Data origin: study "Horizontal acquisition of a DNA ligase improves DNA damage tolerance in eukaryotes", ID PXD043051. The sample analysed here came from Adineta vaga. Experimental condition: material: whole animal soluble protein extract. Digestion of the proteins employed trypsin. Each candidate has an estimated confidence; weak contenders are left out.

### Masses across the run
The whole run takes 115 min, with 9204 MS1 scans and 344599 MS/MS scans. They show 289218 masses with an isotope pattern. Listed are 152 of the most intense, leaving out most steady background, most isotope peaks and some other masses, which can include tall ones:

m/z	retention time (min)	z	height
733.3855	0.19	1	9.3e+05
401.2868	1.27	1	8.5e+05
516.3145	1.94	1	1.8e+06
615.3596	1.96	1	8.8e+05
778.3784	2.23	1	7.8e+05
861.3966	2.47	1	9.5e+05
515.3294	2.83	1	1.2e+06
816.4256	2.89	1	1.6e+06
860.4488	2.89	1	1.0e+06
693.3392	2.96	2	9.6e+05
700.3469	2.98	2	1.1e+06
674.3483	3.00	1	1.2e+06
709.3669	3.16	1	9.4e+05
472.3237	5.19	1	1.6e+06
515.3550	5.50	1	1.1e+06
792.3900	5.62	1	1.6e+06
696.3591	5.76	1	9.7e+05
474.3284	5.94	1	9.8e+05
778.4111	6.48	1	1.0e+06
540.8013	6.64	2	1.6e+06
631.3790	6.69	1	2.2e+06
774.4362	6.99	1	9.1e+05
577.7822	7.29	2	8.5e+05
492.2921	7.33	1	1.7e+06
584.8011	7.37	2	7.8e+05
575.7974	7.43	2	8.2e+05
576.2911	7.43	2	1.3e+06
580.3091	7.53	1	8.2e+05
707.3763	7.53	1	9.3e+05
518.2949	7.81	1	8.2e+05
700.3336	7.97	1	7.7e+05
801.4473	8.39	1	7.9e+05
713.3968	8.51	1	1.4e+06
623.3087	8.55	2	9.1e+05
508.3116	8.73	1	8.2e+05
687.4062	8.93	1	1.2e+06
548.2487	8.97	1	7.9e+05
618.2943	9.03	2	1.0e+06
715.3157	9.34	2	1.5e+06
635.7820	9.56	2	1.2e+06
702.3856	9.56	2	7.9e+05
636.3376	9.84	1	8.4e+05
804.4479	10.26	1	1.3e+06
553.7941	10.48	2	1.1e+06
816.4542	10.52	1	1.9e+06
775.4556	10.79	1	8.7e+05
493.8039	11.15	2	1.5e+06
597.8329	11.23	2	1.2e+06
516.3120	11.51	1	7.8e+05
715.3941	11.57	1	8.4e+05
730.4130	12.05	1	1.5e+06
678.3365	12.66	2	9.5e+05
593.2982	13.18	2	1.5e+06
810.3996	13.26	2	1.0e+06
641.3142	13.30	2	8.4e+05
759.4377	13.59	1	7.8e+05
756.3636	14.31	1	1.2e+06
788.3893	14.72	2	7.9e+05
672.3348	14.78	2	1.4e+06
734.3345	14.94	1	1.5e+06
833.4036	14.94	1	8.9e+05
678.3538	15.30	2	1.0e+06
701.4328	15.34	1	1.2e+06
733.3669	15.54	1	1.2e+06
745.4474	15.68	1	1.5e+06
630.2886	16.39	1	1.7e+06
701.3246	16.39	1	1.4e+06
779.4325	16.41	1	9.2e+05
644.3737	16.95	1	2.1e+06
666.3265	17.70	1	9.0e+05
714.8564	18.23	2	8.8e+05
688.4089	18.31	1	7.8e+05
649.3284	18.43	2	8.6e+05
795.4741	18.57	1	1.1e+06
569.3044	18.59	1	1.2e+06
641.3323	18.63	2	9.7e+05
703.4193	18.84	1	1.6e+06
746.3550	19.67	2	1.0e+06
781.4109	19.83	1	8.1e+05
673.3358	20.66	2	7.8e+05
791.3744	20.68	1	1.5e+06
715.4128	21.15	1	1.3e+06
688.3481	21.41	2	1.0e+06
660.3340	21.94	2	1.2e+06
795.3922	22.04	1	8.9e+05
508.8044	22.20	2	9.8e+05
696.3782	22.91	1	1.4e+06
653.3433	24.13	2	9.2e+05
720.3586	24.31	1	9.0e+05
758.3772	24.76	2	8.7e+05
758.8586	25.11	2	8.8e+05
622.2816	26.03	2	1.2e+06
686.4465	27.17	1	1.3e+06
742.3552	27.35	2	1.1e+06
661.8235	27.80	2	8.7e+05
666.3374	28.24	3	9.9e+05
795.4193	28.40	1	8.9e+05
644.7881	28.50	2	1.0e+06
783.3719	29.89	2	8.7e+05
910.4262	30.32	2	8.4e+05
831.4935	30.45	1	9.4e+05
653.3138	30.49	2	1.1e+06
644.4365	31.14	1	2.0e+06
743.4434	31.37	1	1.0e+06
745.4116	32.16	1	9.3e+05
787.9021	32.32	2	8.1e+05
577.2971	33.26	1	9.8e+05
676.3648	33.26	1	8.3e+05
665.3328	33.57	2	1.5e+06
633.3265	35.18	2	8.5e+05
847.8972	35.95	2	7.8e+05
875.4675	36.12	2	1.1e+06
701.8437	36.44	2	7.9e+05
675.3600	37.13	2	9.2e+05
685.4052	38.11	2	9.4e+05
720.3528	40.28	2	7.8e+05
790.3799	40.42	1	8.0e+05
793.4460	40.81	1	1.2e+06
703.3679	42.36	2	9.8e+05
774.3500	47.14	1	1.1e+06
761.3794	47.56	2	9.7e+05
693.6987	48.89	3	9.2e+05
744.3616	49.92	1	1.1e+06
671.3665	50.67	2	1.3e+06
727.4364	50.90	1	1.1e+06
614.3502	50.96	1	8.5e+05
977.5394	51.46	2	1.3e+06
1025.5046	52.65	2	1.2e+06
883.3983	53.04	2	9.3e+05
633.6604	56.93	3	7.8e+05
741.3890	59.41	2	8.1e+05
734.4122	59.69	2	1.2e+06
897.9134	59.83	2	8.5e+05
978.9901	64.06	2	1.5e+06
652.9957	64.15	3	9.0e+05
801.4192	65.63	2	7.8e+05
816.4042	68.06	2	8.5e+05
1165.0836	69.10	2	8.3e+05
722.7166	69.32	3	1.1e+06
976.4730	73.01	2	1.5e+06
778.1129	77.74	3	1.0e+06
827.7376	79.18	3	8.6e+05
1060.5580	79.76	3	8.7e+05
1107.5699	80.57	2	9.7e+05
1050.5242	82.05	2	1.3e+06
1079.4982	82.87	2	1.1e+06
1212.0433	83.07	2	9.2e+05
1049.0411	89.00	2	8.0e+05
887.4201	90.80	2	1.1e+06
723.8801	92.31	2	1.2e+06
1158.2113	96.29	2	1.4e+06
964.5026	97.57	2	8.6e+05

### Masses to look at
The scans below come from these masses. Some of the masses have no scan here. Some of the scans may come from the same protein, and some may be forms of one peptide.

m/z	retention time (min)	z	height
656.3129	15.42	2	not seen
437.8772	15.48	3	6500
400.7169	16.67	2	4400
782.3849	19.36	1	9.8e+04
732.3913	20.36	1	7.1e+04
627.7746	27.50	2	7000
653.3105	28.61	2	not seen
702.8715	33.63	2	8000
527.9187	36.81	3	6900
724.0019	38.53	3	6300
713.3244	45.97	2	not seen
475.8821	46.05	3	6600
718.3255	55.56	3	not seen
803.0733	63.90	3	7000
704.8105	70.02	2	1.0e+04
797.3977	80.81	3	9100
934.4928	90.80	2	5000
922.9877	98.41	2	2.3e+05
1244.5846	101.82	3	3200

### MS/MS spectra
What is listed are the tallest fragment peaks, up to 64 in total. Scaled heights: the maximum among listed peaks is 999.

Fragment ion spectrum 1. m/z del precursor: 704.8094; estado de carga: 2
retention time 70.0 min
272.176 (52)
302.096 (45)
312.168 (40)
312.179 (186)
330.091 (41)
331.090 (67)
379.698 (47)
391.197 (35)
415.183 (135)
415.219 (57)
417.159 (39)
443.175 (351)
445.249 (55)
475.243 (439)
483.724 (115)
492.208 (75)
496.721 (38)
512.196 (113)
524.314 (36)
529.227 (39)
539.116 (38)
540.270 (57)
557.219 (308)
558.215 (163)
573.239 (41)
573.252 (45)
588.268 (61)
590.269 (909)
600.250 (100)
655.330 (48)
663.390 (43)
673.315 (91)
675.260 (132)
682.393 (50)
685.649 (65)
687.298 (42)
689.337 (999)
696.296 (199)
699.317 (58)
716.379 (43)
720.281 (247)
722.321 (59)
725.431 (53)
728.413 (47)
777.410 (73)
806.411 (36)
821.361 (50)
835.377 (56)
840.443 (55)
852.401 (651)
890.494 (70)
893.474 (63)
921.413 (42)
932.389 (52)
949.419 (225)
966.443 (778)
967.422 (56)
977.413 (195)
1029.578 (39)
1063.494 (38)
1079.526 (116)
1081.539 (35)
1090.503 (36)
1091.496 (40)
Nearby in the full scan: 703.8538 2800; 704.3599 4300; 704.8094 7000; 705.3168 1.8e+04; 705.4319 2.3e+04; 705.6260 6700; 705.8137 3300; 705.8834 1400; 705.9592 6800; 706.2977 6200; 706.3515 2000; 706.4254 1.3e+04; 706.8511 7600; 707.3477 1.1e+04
Rank 1: C[+39.9949]WINYVDYHR
Confidence in the match: leaning
Annotation: 302.096: a2, 312.179: y2, 330.091: b2, 391.197: INY internal, 415.183: a3, 443.175: b3, 475.243: y3, 483.724: y7^2, 492.208: NYVD internal, 529.227: a4, 540.270: y8^2, 557.219: b4, 573.239: y4-NH3, 590.269: y4, 689.337: y5, 696.296: prec-NH3^2, 720.281: b5, 835.377: y6-NH3, 852.401: y6, 949.419: y7-NH3, 966.443: y7, 1079.526: y8

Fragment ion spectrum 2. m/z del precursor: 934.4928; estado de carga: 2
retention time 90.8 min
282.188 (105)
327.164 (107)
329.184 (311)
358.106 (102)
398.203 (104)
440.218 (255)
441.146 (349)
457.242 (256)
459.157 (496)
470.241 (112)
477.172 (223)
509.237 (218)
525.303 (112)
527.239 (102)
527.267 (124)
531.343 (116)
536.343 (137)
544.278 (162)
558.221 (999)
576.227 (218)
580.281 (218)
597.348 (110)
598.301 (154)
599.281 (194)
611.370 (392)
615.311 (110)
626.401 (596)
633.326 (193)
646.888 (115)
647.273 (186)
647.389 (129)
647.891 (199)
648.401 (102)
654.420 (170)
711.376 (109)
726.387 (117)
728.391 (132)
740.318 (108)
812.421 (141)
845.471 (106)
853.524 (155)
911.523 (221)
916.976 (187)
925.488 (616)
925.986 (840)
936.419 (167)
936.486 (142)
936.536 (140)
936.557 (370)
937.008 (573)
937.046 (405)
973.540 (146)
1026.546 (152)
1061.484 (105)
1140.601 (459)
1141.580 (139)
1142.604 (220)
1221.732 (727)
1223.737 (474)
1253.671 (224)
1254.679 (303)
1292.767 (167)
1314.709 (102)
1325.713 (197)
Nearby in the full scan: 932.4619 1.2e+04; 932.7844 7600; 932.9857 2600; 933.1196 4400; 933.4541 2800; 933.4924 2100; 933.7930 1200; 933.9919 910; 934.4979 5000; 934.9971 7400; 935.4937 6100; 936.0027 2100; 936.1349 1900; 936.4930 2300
Rank 1: [+42.0106]-MDSTVAPGTLNIPQIIR
Confidence in the match: tentative
Annotation: 327.164: APGT internal, 329.184: TLN internal, 358.106: b3-H2O, 459.157: b4-H2O, 477.172: b4, 558.221: b5-H2O, 576.227: b5, 611.370: y11^2, 626.401: y5, 646.888: y12^2, 647.273: b6, 647.389: y12^2 iso1, 647.891: y12^2 iso2, 853.524: y7, 925.488: prec-H2O^2, 925.986: prec-NH3^2, 1221.732: y11, 1292.767: y12

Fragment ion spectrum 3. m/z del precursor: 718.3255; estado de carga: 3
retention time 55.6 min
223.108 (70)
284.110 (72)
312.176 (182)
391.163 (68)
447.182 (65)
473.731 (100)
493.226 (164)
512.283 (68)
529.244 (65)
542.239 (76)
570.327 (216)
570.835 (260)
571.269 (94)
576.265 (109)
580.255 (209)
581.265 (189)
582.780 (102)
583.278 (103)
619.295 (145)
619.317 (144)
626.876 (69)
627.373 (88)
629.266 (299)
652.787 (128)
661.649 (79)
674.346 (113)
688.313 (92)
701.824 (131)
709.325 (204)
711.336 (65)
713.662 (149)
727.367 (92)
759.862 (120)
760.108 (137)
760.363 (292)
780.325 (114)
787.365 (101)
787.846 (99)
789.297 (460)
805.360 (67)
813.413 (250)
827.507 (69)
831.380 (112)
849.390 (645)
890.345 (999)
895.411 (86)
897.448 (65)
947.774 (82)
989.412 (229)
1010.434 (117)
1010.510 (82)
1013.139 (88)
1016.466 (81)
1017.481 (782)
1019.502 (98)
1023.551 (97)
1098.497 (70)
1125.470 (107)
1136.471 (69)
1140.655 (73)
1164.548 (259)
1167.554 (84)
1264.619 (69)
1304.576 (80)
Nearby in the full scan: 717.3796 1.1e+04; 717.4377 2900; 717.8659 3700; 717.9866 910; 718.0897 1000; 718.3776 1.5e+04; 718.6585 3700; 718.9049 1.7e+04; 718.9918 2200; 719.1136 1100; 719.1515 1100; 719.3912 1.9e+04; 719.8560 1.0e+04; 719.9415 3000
Rank 1: C[+39.9949]IVHSPTAPAFVTC[+57.0215]SDDHR
Confidence in the match: leaning
Annotation: 312.176: y2, 473.731: b9^2, 493.226: b4, 542.239: y4, 580.255: b5, 582.780: b11^2, 583.278: b11^2 iso1, 629.266: y5, 652.787: y11^2, 688.313: y12^2, 787.365: y14^2, 789.297: y6, 831.380: b8-H2O, 849.390: b8, 890.345: y7, 989.412: y8, 1017.481: b10, 1136.471: y9, 1164.548: b11, 1304.576: y11

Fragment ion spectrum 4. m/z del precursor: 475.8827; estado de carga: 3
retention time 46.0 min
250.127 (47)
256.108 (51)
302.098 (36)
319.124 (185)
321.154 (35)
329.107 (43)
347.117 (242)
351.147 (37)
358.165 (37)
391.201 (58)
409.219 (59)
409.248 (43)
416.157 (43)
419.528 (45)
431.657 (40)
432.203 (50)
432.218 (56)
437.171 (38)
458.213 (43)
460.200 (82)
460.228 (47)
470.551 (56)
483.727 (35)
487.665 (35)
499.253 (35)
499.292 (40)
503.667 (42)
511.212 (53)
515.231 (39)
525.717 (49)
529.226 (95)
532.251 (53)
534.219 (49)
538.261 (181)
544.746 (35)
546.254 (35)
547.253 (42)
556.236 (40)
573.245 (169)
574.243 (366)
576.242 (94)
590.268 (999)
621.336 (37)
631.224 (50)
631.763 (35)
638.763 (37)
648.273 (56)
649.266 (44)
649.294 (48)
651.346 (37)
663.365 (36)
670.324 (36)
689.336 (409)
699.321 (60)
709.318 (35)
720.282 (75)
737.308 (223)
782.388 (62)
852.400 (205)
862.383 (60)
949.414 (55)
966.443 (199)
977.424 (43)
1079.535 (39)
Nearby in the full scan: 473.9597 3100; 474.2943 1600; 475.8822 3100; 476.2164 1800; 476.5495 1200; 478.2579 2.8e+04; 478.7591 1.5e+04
Rank 1: C[+57.0215]WINYVDYHR
Confidence in the match: confident
Annotation: 319.124: a2, 329.107: b2-H2O, 347.117: b2, 416.157: DYH internal, 432.203: a3, 458.213: y3-NH3, 460.200: b3, 483.727: y7^2, 556.236: b4-H2O, 573.245: y4-NH3, 574.243: b4, 590.268: y4, 689.336: y5, 720.282: b5-NH3, 737.308: b5, 852.400: y6, 949.414: y7-NH3, 966.443: y7, 1079.535: y8

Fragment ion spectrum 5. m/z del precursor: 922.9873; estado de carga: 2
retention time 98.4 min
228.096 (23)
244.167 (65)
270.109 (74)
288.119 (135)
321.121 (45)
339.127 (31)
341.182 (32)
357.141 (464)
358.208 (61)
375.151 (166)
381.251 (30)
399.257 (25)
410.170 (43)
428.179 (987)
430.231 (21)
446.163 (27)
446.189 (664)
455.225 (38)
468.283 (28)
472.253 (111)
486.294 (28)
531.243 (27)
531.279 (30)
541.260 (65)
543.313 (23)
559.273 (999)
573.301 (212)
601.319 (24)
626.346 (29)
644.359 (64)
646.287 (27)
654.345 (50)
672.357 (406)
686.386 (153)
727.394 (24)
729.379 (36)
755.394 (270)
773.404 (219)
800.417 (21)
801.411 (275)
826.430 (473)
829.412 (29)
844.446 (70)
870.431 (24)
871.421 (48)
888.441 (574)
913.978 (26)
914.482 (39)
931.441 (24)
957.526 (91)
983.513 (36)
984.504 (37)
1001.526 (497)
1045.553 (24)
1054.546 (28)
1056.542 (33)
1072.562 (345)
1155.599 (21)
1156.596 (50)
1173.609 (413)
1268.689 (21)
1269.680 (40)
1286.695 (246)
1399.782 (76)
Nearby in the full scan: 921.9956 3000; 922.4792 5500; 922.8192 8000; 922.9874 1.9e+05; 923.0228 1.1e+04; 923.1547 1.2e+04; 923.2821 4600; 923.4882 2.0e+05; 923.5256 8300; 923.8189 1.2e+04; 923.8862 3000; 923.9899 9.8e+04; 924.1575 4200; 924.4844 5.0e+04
Rank 1: [+42.0106]-SSASAILTALSDLTNNPK
Confidence in the match: confident
Annotation: 244.167: y2, 270.109: b3-H2O, 288.119: b3, 341.182: y3-NH3, 357.141: b4-H2O, 358.208: y3, 375.151: b4, 428.179: b5-H2O, 446.189: b5, 455.225: y4-NH3, 472.253: y4, 531.279: a6, 541.260: b6-H2O, 559.273: b6, 573.301: y5, 644.359: a7, 654.345: b7-H2O, 672.357: b7, 686.386: y6, 727.394: y14-NH3^2, 755.394: b8-H2O, 773.404: b8, 801.411: y7, 826.430: b9-H2O, 844.446: b9, 870.431: y8-H2O, 871.421: y8-NH3, 888.441: y8, 913.978: prec-H2O^2, 914.482: prec-H2O^2 iso1, 957.526: b10, 983.513: y9-H2O, 984.504: y9-NH3, 1001.526: y9, 1054.546: y10-H2O, 1072.562: y10, 1155.599: y11-H2O, 1156.596: y11-NH3, 1173.609: y11, 1268.689: y12-H2O, 1269.680: y12-NH3, 1286.695: y12, 1399.782: y13

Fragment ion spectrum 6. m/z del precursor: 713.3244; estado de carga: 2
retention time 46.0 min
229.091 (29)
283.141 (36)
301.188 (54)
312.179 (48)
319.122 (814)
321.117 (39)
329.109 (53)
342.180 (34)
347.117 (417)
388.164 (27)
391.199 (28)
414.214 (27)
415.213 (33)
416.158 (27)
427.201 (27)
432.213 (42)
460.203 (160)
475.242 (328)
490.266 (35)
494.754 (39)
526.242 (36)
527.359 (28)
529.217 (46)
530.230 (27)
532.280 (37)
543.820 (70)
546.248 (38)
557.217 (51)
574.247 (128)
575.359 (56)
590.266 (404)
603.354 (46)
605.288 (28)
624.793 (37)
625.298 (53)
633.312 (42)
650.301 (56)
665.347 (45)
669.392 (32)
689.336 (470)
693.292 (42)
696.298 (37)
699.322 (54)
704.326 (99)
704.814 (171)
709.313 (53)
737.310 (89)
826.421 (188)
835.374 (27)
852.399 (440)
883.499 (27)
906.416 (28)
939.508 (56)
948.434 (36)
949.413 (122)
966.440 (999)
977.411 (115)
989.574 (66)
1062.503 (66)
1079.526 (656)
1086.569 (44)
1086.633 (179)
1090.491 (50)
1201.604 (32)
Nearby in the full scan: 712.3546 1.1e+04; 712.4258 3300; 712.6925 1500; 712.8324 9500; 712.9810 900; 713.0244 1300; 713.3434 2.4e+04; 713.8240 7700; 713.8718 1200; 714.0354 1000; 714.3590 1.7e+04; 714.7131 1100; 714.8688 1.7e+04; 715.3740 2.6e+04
The same neutral mass as scan 4, in a different charge state and at about the same time. The peaks in common include that scan's b3, b4, b5, y4, y5, y6, y7 and y8.
Rank 1: C[+57.0215]WINYVDYHR
Confidence in the match: confident
Annotation: 312.179: y2, 319.122: a2, 329.109: b2-H2O, 347.117: b2, 391.199: INY internal, 414.214: WIN internal, 416.158: DYH internal, 432.213: a3, 460.203: b3, 475.242: y3, 490.266: INYV internal, 546.248: a4, 557.217: b4-NH3, 574.247: b4, 590.266: y4, 624.793: y9-NH3^2, 625.298: y9-NH3^2 iso1, 633.312: y9^2, 689.336: y5, 704.326: prec-H2O^2, 704.814: prec-NH3^2, 709.313: a5, 737.310: b5, 835.374: y6-NH3, 852.399: y6, 948.434: y7-H2O, 949.413: y7-NH3, 966.440: y7, 1062.503: y8-NH3, 1079.526: y8

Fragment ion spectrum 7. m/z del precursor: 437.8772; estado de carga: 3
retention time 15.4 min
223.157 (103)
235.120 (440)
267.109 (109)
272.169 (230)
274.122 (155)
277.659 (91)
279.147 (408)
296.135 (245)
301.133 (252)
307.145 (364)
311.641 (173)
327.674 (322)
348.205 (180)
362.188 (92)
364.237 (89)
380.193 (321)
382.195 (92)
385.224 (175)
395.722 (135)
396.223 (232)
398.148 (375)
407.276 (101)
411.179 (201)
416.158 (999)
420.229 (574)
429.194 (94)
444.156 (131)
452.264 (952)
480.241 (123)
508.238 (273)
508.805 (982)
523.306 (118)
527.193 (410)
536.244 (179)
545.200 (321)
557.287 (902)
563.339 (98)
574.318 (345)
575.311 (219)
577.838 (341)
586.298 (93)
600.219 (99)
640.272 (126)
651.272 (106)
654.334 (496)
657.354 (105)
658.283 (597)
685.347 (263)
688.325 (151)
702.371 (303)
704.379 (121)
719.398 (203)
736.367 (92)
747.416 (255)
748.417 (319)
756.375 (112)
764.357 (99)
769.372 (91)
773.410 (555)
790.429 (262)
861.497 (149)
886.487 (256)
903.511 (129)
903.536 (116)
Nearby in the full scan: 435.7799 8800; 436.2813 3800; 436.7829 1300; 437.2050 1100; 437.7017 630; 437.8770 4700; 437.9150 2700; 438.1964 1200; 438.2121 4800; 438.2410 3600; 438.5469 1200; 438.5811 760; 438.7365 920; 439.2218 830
Rank 1: LEHYDPHIC[+57.0215]K
Confidence in the match: confident
Annotation: 279.147: y4^2, 307.145: y2, 327.674: y5^2, 348.205: PHI internal, 380.193: b3, 411.179: HIC[+57.0215] internal, 416.158: HYD internal, 420.229: y3, 508.238: PHIC[+57.0215] internal, 545.200: EHYD internal, 557.287: y4, 640.272: b5-H2O, 654.334: y5, 658.283: b5, 769.372: y6

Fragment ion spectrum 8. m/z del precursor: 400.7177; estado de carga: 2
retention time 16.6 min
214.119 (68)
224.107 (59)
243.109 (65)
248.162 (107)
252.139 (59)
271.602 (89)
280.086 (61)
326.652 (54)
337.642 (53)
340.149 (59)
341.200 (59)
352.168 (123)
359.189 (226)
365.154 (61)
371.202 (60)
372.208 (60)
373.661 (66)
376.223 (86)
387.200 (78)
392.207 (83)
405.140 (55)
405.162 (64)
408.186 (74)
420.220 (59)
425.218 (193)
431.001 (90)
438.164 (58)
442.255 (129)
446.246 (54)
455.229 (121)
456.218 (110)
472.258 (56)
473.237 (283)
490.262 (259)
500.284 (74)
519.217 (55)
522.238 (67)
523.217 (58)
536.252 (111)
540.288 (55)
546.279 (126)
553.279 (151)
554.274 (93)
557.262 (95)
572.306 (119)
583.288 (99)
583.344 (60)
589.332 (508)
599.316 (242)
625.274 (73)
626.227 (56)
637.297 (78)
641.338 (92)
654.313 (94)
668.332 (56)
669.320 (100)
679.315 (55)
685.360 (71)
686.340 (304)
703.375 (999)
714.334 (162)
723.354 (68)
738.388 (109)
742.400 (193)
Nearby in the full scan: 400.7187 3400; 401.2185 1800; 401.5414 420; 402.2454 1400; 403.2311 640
Rank 1: PNVNQTK
Confidence in the match: confident
Annotation: 214.119: NV internal, 243.109: NQ internal, 248.162: y2, 359.189: y3-NH3, 376.223: y3, 392.207: prec-NH3^2, 408.186: b4-NH3, 425.218: b4, 472.258: y4-H2O, 473.237: y4-NH3, 490.262: y4, 536.252: b5-NH3, 553.279: b5, 572.306: y5-NH3, 589.332: y5, 637.297: b6-NH3, 654.313: b6, 685.360: y6-H2O, 686.340: y6-NH3, 703.375: y6

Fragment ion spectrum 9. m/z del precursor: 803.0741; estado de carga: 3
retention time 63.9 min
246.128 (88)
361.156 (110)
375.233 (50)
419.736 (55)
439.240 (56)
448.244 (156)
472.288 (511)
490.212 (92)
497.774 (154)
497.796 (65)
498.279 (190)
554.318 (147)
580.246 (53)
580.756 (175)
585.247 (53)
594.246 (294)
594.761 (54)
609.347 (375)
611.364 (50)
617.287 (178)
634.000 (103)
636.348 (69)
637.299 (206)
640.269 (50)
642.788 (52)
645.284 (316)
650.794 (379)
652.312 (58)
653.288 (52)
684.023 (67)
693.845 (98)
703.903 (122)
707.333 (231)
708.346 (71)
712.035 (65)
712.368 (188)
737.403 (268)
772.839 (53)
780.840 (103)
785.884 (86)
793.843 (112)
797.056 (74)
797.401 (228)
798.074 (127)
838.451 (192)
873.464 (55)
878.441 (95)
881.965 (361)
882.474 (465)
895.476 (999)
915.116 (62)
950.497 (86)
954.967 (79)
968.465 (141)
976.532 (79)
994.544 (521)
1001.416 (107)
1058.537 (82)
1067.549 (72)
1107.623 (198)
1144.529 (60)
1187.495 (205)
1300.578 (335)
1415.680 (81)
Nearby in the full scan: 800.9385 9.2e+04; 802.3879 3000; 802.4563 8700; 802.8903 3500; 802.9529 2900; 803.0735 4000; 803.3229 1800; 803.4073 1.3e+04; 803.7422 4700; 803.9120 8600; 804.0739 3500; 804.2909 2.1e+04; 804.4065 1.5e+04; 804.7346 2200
Rank 1: C[+57.0215]LSFHPSGDWLIVGTQHPVTR
Confidence in the match: confident
Annotation: 246.128: a2, 361.156: b3, 375.233: y3, 419.736: y7^2, 439.240: y8-H2O^2, 448.244: y8^2, 472.288: y4, 490.212: b4-H2O, 497.774: y9^2, 498.279: y9^2 iso1, 554.318: y10^2, 585.247: b10-H2O^2, 594.246: b10^2, 609.347: y5, 617.287: a5, 645.284: b5, 650.794: b11^2, 703.903: y12^2, 707.333: b12^2, 712.035: y19^3, 737.403: y6, 797.056: prec-H2O^3, 797.401: prec-NH3^3, 838.451: y7, 873.464: y16-NH3^2, 878.441: y8-NH3, 881.965: y16^2, 882.474: y16^2 iso1, 895.476: y8, 950.497: y17^2, 968.465: b17^2, 976.532: y9-H2O, 994.544: y9, 1001.416: b9, 1058.537: y19-H2O^2, 1067.549: y19^2, 1107.623: y10, 1187.495: b10, 1300.578: b11

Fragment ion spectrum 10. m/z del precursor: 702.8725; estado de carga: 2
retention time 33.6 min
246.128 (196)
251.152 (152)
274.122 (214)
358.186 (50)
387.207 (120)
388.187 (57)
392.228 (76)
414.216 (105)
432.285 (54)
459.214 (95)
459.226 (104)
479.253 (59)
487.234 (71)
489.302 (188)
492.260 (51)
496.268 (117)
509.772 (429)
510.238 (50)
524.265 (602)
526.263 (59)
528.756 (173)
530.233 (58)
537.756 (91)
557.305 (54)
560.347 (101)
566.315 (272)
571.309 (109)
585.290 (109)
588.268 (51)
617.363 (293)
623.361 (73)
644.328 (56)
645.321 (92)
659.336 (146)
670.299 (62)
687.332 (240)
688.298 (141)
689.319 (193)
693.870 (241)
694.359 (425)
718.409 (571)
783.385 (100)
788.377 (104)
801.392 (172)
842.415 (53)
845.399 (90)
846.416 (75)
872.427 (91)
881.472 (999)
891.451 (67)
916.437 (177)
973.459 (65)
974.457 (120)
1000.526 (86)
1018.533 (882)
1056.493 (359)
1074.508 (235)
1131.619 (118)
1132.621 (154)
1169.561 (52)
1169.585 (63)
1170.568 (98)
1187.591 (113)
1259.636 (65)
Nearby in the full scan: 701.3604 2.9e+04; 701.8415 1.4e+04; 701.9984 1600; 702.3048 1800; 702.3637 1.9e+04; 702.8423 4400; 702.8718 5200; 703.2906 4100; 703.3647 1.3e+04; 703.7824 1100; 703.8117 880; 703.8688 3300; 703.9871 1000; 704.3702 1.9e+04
Rank 1: C[+57.0215]LIHYTGAGTLAK
Confidence in the match: confident
Annotation: 246.128: a2, 251.152: IH internal, 274.122: b2, 387.207: b3, 414.216: IHY internal, 432.285: y4, 487.234: b9^2, 489.302: y5, 496.268: a4, 509.772: y10^2, 524.265: b4, 528.756: b10-H2O^2, 537.756: b10^2, 557.305: y11-H2O^2, 560.347: y6, 566.315: y11^2, 585.290: b11-H2O^2, 617.363: y7, 659.336: a5, 687.332: b5, 693.870: prec-H2O^2, 694.359: prec-NH3^2, 718.409: y8, 788.377: b6, 845.399: b7, 881.472: y9, 916.437: b8, 973.459: b9, 1000.526: y10-H2O, 1018.533: y10, 1056.493: b10-H2O, 1074.508: b10, 1131.619: y11, 1132.621: y11 iso1, 1169.585: b11-H2O, 1187.591: b11

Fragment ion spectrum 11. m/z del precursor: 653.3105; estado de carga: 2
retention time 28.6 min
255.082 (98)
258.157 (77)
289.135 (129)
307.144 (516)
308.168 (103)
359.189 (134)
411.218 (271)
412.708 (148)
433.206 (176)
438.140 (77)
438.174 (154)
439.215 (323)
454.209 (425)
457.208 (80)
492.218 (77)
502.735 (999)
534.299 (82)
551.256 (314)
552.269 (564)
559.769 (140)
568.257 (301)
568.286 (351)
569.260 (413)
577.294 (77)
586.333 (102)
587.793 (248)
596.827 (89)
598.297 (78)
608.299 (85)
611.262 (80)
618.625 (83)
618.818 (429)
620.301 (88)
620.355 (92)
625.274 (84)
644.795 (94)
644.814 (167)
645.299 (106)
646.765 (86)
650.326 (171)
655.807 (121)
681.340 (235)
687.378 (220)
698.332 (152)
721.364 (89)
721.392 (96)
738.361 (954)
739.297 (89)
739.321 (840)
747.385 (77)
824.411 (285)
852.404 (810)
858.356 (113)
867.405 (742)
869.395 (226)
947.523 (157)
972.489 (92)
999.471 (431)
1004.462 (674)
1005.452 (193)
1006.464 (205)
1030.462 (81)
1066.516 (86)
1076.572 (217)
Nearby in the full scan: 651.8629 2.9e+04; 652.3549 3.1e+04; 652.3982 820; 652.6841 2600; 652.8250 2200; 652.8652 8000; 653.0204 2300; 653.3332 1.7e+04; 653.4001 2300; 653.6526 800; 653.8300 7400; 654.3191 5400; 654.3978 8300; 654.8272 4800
Rank 1: M[+15.9949]KYYHLFC[+57.0215]K
Confidence in the match: tentative
Annotation: 307.144: y2, 454.209: y3, 644.795: prec-NH3^2, 645.299: prec-NH3^2 iso1, 739.321: b5, 824.411: a6, 852.404: b6, 867.405: y6, 999.471: b7

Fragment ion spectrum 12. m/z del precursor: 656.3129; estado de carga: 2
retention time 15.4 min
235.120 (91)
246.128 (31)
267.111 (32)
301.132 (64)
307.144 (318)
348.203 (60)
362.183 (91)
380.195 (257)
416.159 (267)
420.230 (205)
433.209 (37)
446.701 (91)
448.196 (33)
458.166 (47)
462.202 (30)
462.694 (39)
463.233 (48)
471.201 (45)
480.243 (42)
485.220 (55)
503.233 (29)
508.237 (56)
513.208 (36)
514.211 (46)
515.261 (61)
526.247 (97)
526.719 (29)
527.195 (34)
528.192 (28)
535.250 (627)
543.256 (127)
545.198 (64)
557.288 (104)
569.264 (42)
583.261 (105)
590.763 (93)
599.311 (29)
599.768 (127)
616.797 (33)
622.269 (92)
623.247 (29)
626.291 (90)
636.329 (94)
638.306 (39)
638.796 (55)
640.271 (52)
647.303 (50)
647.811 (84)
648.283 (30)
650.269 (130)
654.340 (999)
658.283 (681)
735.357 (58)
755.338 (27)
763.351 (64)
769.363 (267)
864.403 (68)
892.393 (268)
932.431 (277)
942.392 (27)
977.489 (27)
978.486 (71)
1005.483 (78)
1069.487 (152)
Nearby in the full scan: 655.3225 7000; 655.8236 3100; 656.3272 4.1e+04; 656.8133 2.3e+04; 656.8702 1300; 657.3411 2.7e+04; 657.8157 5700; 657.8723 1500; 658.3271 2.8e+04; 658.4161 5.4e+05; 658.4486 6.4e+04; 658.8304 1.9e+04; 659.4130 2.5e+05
The same neutral mass as scan 7, in a different charge state and at about the same time. The peaks in common include that scan's b3, b5, y2, y3, y4, y5 and y6.
Rank 1: LEHYDPHIC[+57.0215]K
Confidence in the match: confident
Annotation: 235.120: PH internal, 267.111: EH internal, 301.132: HY internal, 307.144: y2, 348.203: PHI internal, 362.183: b3-H2O, 380.195: b3, 416.159: HYD internal, 420.230: y3, 446.701: b7^2, 463.233: DPHI internal, 508.237: PHIC[+57.0215] internal, 513.208: HYDP internal, 515.261: a4, 526.247: y8-H2O^2, 535.250: y8^2, 543.256: b4, 545.198: EHYD internal, 557.288: y4, 583.261: b9^2, 590.763: y9-H2O^2, 599.768: y9^2, 640.271: b5-H2O, 647.303: prec-H2O^2, 654.340: y5, 658.283: b5, 755.338: b6, 769.363: y6, 864.403: a7, 892.393: b7, 932.431: y7, 977.489: a8, 1005.483: b8, 1069.487: y8

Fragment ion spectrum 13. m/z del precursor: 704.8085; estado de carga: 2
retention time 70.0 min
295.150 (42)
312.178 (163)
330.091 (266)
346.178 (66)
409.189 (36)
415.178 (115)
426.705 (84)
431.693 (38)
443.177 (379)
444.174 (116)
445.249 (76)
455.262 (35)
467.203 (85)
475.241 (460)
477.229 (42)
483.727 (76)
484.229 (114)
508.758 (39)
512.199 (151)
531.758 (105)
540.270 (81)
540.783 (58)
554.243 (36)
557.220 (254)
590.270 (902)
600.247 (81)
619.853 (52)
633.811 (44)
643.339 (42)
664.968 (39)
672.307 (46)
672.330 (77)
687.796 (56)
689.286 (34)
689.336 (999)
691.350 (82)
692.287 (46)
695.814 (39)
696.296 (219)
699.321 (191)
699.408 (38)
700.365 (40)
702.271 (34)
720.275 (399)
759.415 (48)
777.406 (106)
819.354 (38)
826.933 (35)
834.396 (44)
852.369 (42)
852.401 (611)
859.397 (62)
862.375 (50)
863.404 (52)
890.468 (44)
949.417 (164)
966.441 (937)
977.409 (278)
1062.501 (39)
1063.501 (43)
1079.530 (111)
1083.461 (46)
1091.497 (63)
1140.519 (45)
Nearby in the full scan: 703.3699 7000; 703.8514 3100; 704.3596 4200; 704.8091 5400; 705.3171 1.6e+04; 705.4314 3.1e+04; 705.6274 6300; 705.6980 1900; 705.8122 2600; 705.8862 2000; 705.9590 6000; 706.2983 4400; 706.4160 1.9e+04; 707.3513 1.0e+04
Against scan 4, this peptide measures about 17.02 Da lighter. Shared peaks include that scan's y4, y5, y6, y7, y7^2 and y8. Moved by the same mass: that scan's b2 to 330.091, b3 to 443.177, b4 to 557.220, b5 to 720.275.
Rank 1: C[+39.9949]WINYVDYHR
Confidence in the match: leaning
Annotation: 295.150: y2-NH3, 312.178: y2, 330.091: b2, 415.178: a3, 426.705: y6^2, 443.177: b3, 475.241: y3, 483.727: y7^2, 531.758: y8-NH3^2, 540.270: y8^2, 557.220: b4, 590.270: y4, 672.307: y5-NH3, 689.336: y5, 692.287: a5, 695.814: prec-H2O^2, 696.296: prec-NH3^2, 702.271: b5-H2O, 720.275: b5, 819.354: b6, 834.396: y6-H2O, 852.401: y6, 949.417: y7-NH3, 966.441: y7, 1062.501: y8-NH3, 1063.501: y8-NH3 iso1, 1079.530: y8

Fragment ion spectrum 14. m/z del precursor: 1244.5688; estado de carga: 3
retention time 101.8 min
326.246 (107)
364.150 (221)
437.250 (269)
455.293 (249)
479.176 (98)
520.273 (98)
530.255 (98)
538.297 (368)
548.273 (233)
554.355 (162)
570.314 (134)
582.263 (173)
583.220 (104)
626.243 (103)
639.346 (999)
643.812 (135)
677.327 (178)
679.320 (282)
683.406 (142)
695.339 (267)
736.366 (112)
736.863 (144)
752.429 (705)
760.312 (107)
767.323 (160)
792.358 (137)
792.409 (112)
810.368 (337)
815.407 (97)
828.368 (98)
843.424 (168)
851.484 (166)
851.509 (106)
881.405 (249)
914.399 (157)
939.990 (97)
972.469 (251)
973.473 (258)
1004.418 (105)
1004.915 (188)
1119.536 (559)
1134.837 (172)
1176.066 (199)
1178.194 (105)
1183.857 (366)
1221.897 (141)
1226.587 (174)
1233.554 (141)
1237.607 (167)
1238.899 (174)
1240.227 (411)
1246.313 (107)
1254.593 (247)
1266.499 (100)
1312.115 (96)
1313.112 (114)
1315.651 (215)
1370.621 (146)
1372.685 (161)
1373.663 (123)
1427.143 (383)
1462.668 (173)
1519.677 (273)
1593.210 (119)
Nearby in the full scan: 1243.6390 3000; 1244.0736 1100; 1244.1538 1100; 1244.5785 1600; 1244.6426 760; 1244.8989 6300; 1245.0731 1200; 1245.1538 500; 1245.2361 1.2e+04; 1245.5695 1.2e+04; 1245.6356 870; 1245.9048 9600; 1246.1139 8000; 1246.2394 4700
Rank 1: unidentified

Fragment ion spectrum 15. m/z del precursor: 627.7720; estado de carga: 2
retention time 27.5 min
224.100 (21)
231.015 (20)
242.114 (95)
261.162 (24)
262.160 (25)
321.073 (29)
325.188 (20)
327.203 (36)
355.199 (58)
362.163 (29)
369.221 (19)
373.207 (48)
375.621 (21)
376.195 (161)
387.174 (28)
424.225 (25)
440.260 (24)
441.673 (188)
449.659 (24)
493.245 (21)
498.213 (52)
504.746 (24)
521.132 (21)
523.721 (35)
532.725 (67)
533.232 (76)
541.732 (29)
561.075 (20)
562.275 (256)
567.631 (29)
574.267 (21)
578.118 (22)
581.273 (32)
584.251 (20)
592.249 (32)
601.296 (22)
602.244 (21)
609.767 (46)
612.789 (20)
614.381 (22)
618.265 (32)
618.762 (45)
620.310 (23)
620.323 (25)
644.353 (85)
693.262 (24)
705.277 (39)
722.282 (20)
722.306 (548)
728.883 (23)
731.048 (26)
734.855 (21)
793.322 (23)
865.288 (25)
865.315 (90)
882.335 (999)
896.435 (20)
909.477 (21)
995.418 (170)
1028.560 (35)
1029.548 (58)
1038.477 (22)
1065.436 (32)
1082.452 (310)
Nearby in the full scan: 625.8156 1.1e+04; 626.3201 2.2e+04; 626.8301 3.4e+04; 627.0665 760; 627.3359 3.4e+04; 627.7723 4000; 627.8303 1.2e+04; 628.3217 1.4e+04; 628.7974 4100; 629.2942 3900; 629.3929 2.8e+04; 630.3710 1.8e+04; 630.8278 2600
Rank 1: ATSLC[+57.0215]C[+57.0215]WNSR
Confidence in the match: confident
Annotation: 242.114: b3-H2O, 355.199: b4-H2O, 373.207: b4, 376.195: y3, 441.673: y6^2, 498.213: y7^2, 532.725: y8-H2O^2, 533.232: b5, 541.732: y8^2, 562.275: y4, 592.249: y9^2, 618.762: prec-H2O^2, 693.262: b6, 705.277: y5-NH3, 722.306: y5, 865.315: y6-NH3, 882.335: y6, 995.418: y7, 1065.436: y8-NH3, 1082.452: y8

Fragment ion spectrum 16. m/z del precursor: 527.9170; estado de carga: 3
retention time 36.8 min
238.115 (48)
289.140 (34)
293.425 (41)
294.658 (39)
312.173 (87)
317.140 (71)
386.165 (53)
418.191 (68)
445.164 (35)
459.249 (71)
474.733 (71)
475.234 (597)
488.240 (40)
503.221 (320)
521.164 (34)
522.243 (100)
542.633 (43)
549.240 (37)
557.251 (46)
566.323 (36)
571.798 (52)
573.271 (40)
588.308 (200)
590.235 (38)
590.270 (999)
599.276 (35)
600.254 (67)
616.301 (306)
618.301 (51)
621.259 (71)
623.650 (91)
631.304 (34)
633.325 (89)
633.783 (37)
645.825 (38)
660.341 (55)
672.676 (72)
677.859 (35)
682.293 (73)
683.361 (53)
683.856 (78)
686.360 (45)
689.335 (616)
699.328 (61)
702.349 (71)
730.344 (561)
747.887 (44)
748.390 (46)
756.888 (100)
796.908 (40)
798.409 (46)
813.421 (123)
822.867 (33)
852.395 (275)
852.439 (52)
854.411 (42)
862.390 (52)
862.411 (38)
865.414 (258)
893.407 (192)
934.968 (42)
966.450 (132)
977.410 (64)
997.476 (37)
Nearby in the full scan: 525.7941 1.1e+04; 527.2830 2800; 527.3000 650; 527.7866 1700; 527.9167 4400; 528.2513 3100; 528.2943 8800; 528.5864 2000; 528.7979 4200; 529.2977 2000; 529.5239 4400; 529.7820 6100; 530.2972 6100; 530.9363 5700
Against scan 6, the neutral mass is about 156.09 Da heavier. Shared peaks include that scan's y2, y3, y4, y5, y6 and y7. Moved by the same mass: that scan's b2 to 503.221 (b3 here), b3 to 616.301 (b4 here), b4 to 730.344 (b5 here), b5 to 893.407 (b6 here).
Rank 1: RC[+57.0215]WINYVDYHR
Confidence in the match: confident
Annotation: 289.140: a2, 312.173: y2, 317.140: b2, 418.191: y6-NH3^2, 475.234: y3, 503.221: b3, 522.243: prec-NH3^3, 588.308: a4, 590.270: y4, 599.276: b4-NH3, 616.301: b4, 689.335: y5, 702.349: a5, 730.344: b5, 852.395: y6, 865.414: a6, 893.407: b6, 966.450: y7

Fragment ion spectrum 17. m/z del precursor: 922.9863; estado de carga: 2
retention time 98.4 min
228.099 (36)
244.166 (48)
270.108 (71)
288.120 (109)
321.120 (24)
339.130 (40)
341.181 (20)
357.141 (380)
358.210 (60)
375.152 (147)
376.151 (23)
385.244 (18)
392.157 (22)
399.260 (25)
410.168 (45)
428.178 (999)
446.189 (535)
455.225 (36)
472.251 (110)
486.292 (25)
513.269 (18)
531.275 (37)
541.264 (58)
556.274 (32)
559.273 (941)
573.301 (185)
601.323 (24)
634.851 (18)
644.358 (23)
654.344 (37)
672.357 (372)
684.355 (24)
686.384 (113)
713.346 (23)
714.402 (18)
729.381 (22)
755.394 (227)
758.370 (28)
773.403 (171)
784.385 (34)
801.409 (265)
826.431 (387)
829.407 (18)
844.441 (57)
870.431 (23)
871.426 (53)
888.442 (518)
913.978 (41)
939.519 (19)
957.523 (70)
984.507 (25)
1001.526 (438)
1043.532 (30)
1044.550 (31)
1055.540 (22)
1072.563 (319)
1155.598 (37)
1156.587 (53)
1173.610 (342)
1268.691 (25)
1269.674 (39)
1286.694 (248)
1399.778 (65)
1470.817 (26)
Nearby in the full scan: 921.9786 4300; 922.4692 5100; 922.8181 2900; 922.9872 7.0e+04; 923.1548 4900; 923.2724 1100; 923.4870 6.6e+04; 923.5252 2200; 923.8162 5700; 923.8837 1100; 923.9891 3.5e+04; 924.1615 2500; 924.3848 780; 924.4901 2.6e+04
The same precursor as scan 5 and at about the same time. Shared peaks include that scan's y6, y7, y8, y9, y10, y11, y12 and y13.
Rank 1: [+42.0106]-SSASAILTALSDLTNNPK
Confidence in the match: confident
Annotation: 244.166: y2, 270.108: b3-H2O, 288.120: b3, 341.181: y3-NH3, 357.141: b4-H2O, 358.210: y3, 375.152: b4, 385.244: SAIL internal, 399.260: AILT internal, 428.178: b5-H2O, 446.189: b5, 455.225: y4-NH3, 472.251: y4, 531.275: a6, 541.264: b6-H2O, 556.274: y5-NH3, 559.273: b6, 573.301: y5, 634.851: y12-H2O^2, 644.358: a7, 654.344: b7-H2O, 672.357: b7, 686.384: y6, 755.394: b8-H2O, 773.403: b8, 784.385: y7-NH3, 801.409: y7, 826.431: b9-H2O, 844.441: b9, 870.431: y8-H2O, 888.442: y8, 913.978: prec-H2O^2, 939.519: b10-H2O, 957.523: b10, 984.507: y9-NH3, 1001.526: y9, 1044.550: b11, 1055.540: y10-NH3, 1072.563: y10, 1155.598: y11-H2O, 1156.587: y11-NH3, 1173.610: y11, 1268.691: y12-H2O, 1269.674: y12-NH3, 1286.694: y12, 1399.778: y13, 1470.817: y14

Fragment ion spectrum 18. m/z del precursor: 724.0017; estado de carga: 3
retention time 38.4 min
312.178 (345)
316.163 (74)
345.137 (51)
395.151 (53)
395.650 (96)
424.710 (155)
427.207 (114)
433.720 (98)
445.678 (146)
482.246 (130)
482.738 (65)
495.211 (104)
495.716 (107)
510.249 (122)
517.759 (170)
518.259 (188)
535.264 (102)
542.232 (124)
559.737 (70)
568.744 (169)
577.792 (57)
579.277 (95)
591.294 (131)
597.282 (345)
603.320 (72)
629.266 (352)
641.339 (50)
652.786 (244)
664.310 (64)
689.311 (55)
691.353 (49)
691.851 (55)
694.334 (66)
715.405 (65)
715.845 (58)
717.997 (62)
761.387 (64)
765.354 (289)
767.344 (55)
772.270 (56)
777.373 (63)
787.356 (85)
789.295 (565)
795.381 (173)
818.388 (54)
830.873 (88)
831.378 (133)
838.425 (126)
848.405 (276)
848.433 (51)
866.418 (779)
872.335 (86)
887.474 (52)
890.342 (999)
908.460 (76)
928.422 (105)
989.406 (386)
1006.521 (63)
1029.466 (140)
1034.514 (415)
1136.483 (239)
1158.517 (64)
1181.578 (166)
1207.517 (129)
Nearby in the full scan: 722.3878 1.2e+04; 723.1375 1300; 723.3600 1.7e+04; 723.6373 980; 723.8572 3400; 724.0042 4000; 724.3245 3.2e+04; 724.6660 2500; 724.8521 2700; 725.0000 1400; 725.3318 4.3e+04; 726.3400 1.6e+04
Rank 1: C[+57.0215]IVHSPTAPAFVTC[+57.0215]SDDHR
Confidence in the match: confident
Annotation: 312.178: y2, 316.163: PAF internal, 395.151: y6^2, 424.710: b8-H2O^2, 427.207: y3, 445.678: y7^2, 482.246: b9^2, 495.211: y8^2, 495.716: y8^2 iso1, 510.249: b4, 517.759: b10^2, 518.259: b10^2 iso1, 542.232: y4, 559.737: y9-H2O^2, 568.744: y9^2, 579.277: b5-H2O, 591.294: b11^2, 597.282: b5, 629.266: y5, 652.786: y11^2, 691.353: b13^2, 691.851: b13^2 iso1, 694.334: b6, 717.997: prec-H2O^3, 772.270: y6-NH3, 777.373: b7-H2O, 787.356: y14^2, 789.295: y6, 795.381: b7, 830.873: y15^2, 831.378: y15^2 iso1, 838.425: a8, 848.405: b8-H2O, 866.418: b8, 872.335: y7-H2O, 890.342: y7, 989.406: y8, 1006.521: a10, 1034.514: b10, 1136.483: y9, 1181.578: b11, 1207.517: y10

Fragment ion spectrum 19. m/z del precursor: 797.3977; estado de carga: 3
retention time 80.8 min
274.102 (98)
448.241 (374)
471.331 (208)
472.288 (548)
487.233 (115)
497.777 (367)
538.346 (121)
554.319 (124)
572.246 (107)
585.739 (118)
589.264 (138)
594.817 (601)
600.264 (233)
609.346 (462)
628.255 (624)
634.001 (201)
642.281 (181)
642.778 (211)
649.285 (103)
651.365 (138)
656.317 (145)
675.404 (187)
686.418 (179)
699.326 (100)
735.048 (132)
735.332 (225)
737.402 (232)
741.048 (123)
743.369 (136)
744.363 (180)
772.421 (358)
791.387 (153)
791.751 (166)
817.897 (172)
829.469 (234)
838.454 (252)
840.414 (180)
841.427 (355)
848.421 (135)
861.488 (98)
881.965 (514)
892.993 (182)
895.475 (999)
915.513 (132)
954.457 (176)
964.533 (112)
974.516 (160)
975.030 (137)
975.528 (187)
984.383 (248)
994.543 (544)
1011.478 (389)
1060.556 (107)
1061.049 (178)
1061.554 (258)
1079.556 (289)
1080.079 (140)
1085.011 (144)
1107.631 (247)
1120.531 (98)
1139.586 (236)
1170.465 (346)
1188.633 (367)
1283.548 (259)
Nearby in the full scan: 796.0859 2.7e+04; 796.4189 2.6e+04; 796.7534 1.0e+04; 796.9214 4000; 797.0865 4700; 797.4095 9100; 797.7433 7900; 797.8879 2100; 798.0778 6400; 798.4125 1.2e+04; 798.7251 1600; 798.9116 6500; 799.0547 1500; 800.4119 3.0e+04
Relative to scan 9, the neutral mass is about 17.03 Da lighter. The peaks in common include that scan's y7, y8, y8^2, y9, y9^2, y10, y10^2 and y16^2. Shifted by that mass, divided by the ion's charge: scan 9's b5 to 628.255, b9 to 984.383, b10 to 1170.465, b10^2 to 585.739, b11 to 1283.548.
Rank 1: C[+39.9949]LSFHPSGDWLIVGTQHPVTR
Confidence in the match: leaning
Annotation: 448.241: y8^2, 472.288: y4, 497.777: y9^2, 554.319: y10^2, 585.739: b10^2, 600.264: a5, 609.346: y5, 628.255: b5, 642.281: b11^2, 642.778: b11^2 iso1, 737.402: y6, 791.387: prec-H2O^3, 838.454: y7, 881.965: y16^2, 895.475: y8, 984.383: b9, 994.543: y9, 1107.631: y10, 1170.465: b10, 1283.548: b11

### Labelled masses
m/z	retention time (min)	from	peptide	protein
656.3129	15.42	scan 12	LEHYDPHIC[+57.0215]K	Uncharacterized protein (A0A814YG73)
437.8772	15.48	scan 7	LEHYDPHIC[+57.0215]K	Uncharacterized protein (A0A814YG73)
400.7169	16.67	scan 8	PNVNQTK	Uncharacterized protein (A0A814YG73)
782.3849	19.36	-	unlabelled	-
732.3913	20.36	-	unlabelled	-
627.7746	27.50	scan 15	ATSLC[+57.0215]C[+57.0215]WNSR	Cleavage stimulation factor 50 kDa subunit (A0A816EN62)
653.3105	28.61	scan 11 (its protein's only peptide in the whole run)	M[+15.9949]KYYHLFC[+57.0215]K (uncertain)	EGF-like domain-containing protein (A0A814J1A3), if the peptide is right (rests on one peptide)
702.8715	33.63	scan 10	C[+57.0215]LIHYTGAGTLAK	Cleavage stimulation factor 50 kDa subunit (A0A816EN62)
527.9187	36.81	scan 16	RC[+57.0215]WINYVDYHR	a variant or close relative of Uncharacterized protein (A0A814YG73)
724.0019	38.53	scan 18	C[+57.0215]IVHSPTAPAFVTC[+57.0215]SDDHR	Cleavage stimulation factor 50 kDa subunit (A0A816EN62)
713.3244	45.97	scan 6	C[+57.0215]WINYVDYHR	a variant or close relative of Uncharacterized protein (A0A814YG73)
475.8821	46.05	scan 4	C[+57.0215]WINYVDYHR	a variant or close relative of Uncharacterized protein (A0A814YG73)
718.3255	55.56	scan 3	C[+39.9949]IVHSPTAPAFVTC[+57.0215]SDDHR (uncertain)	Cleavage stimulation factor 50 kDa subunit (A0A816EN62), if the peptide is right
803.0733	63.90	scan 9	C[+57.0215]LSFHPSGDWLIVGTQHPVTR	Cleavage stimulation factor 50 kDa subunit (A0A816EN62)
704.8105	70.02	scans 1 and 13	C[+39.9949]WINYVDYHR (uncertain)	a variant or close relative of Uncharacterized protein (A0A814YG73), if the peptide is right
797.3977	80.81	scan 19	C[+39.9949]LSFHPSGDWLIVGTQHPVTR (uncertain)	Cleavage stimulation factor 50 kDa subunit (A0A816EN62), if the peptide is right
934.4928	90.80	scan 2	[+42.0106]-MDSTVAPGTLNIPQIIR (uncertain)	Cleavage stimulation factor 50 kDa subunit (A0A816EN62), if the peptide is right
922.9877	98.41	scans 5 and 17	[+42.0106]-SSASAILTALSDLTNNPK	Uncharacterized protein (A0A814YG73)
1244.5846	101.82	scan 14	unlabelled	-

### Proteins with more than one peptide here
- Scans 4, 5, 6, 7, 8, 12, 16 and 17: 5 peptides of Uncharacterized protein (BJG266_LOCUS33767, A0A814YG73, Adineta steineri) or of its close relatives. Scans 1 and 13 may belong here too.
- Scans 9, 10, 15 and 18: 4 peptides of Cleavage stimulation factor 50 kDa subunit (EDS130_LOCUS21954, A0A816EN62, Adineta ricciae). These scans cover residues 235-255, 353-365, 388-397 and 415-433 of its 445 residues. Scans 2, 3 and 19 may belong here too.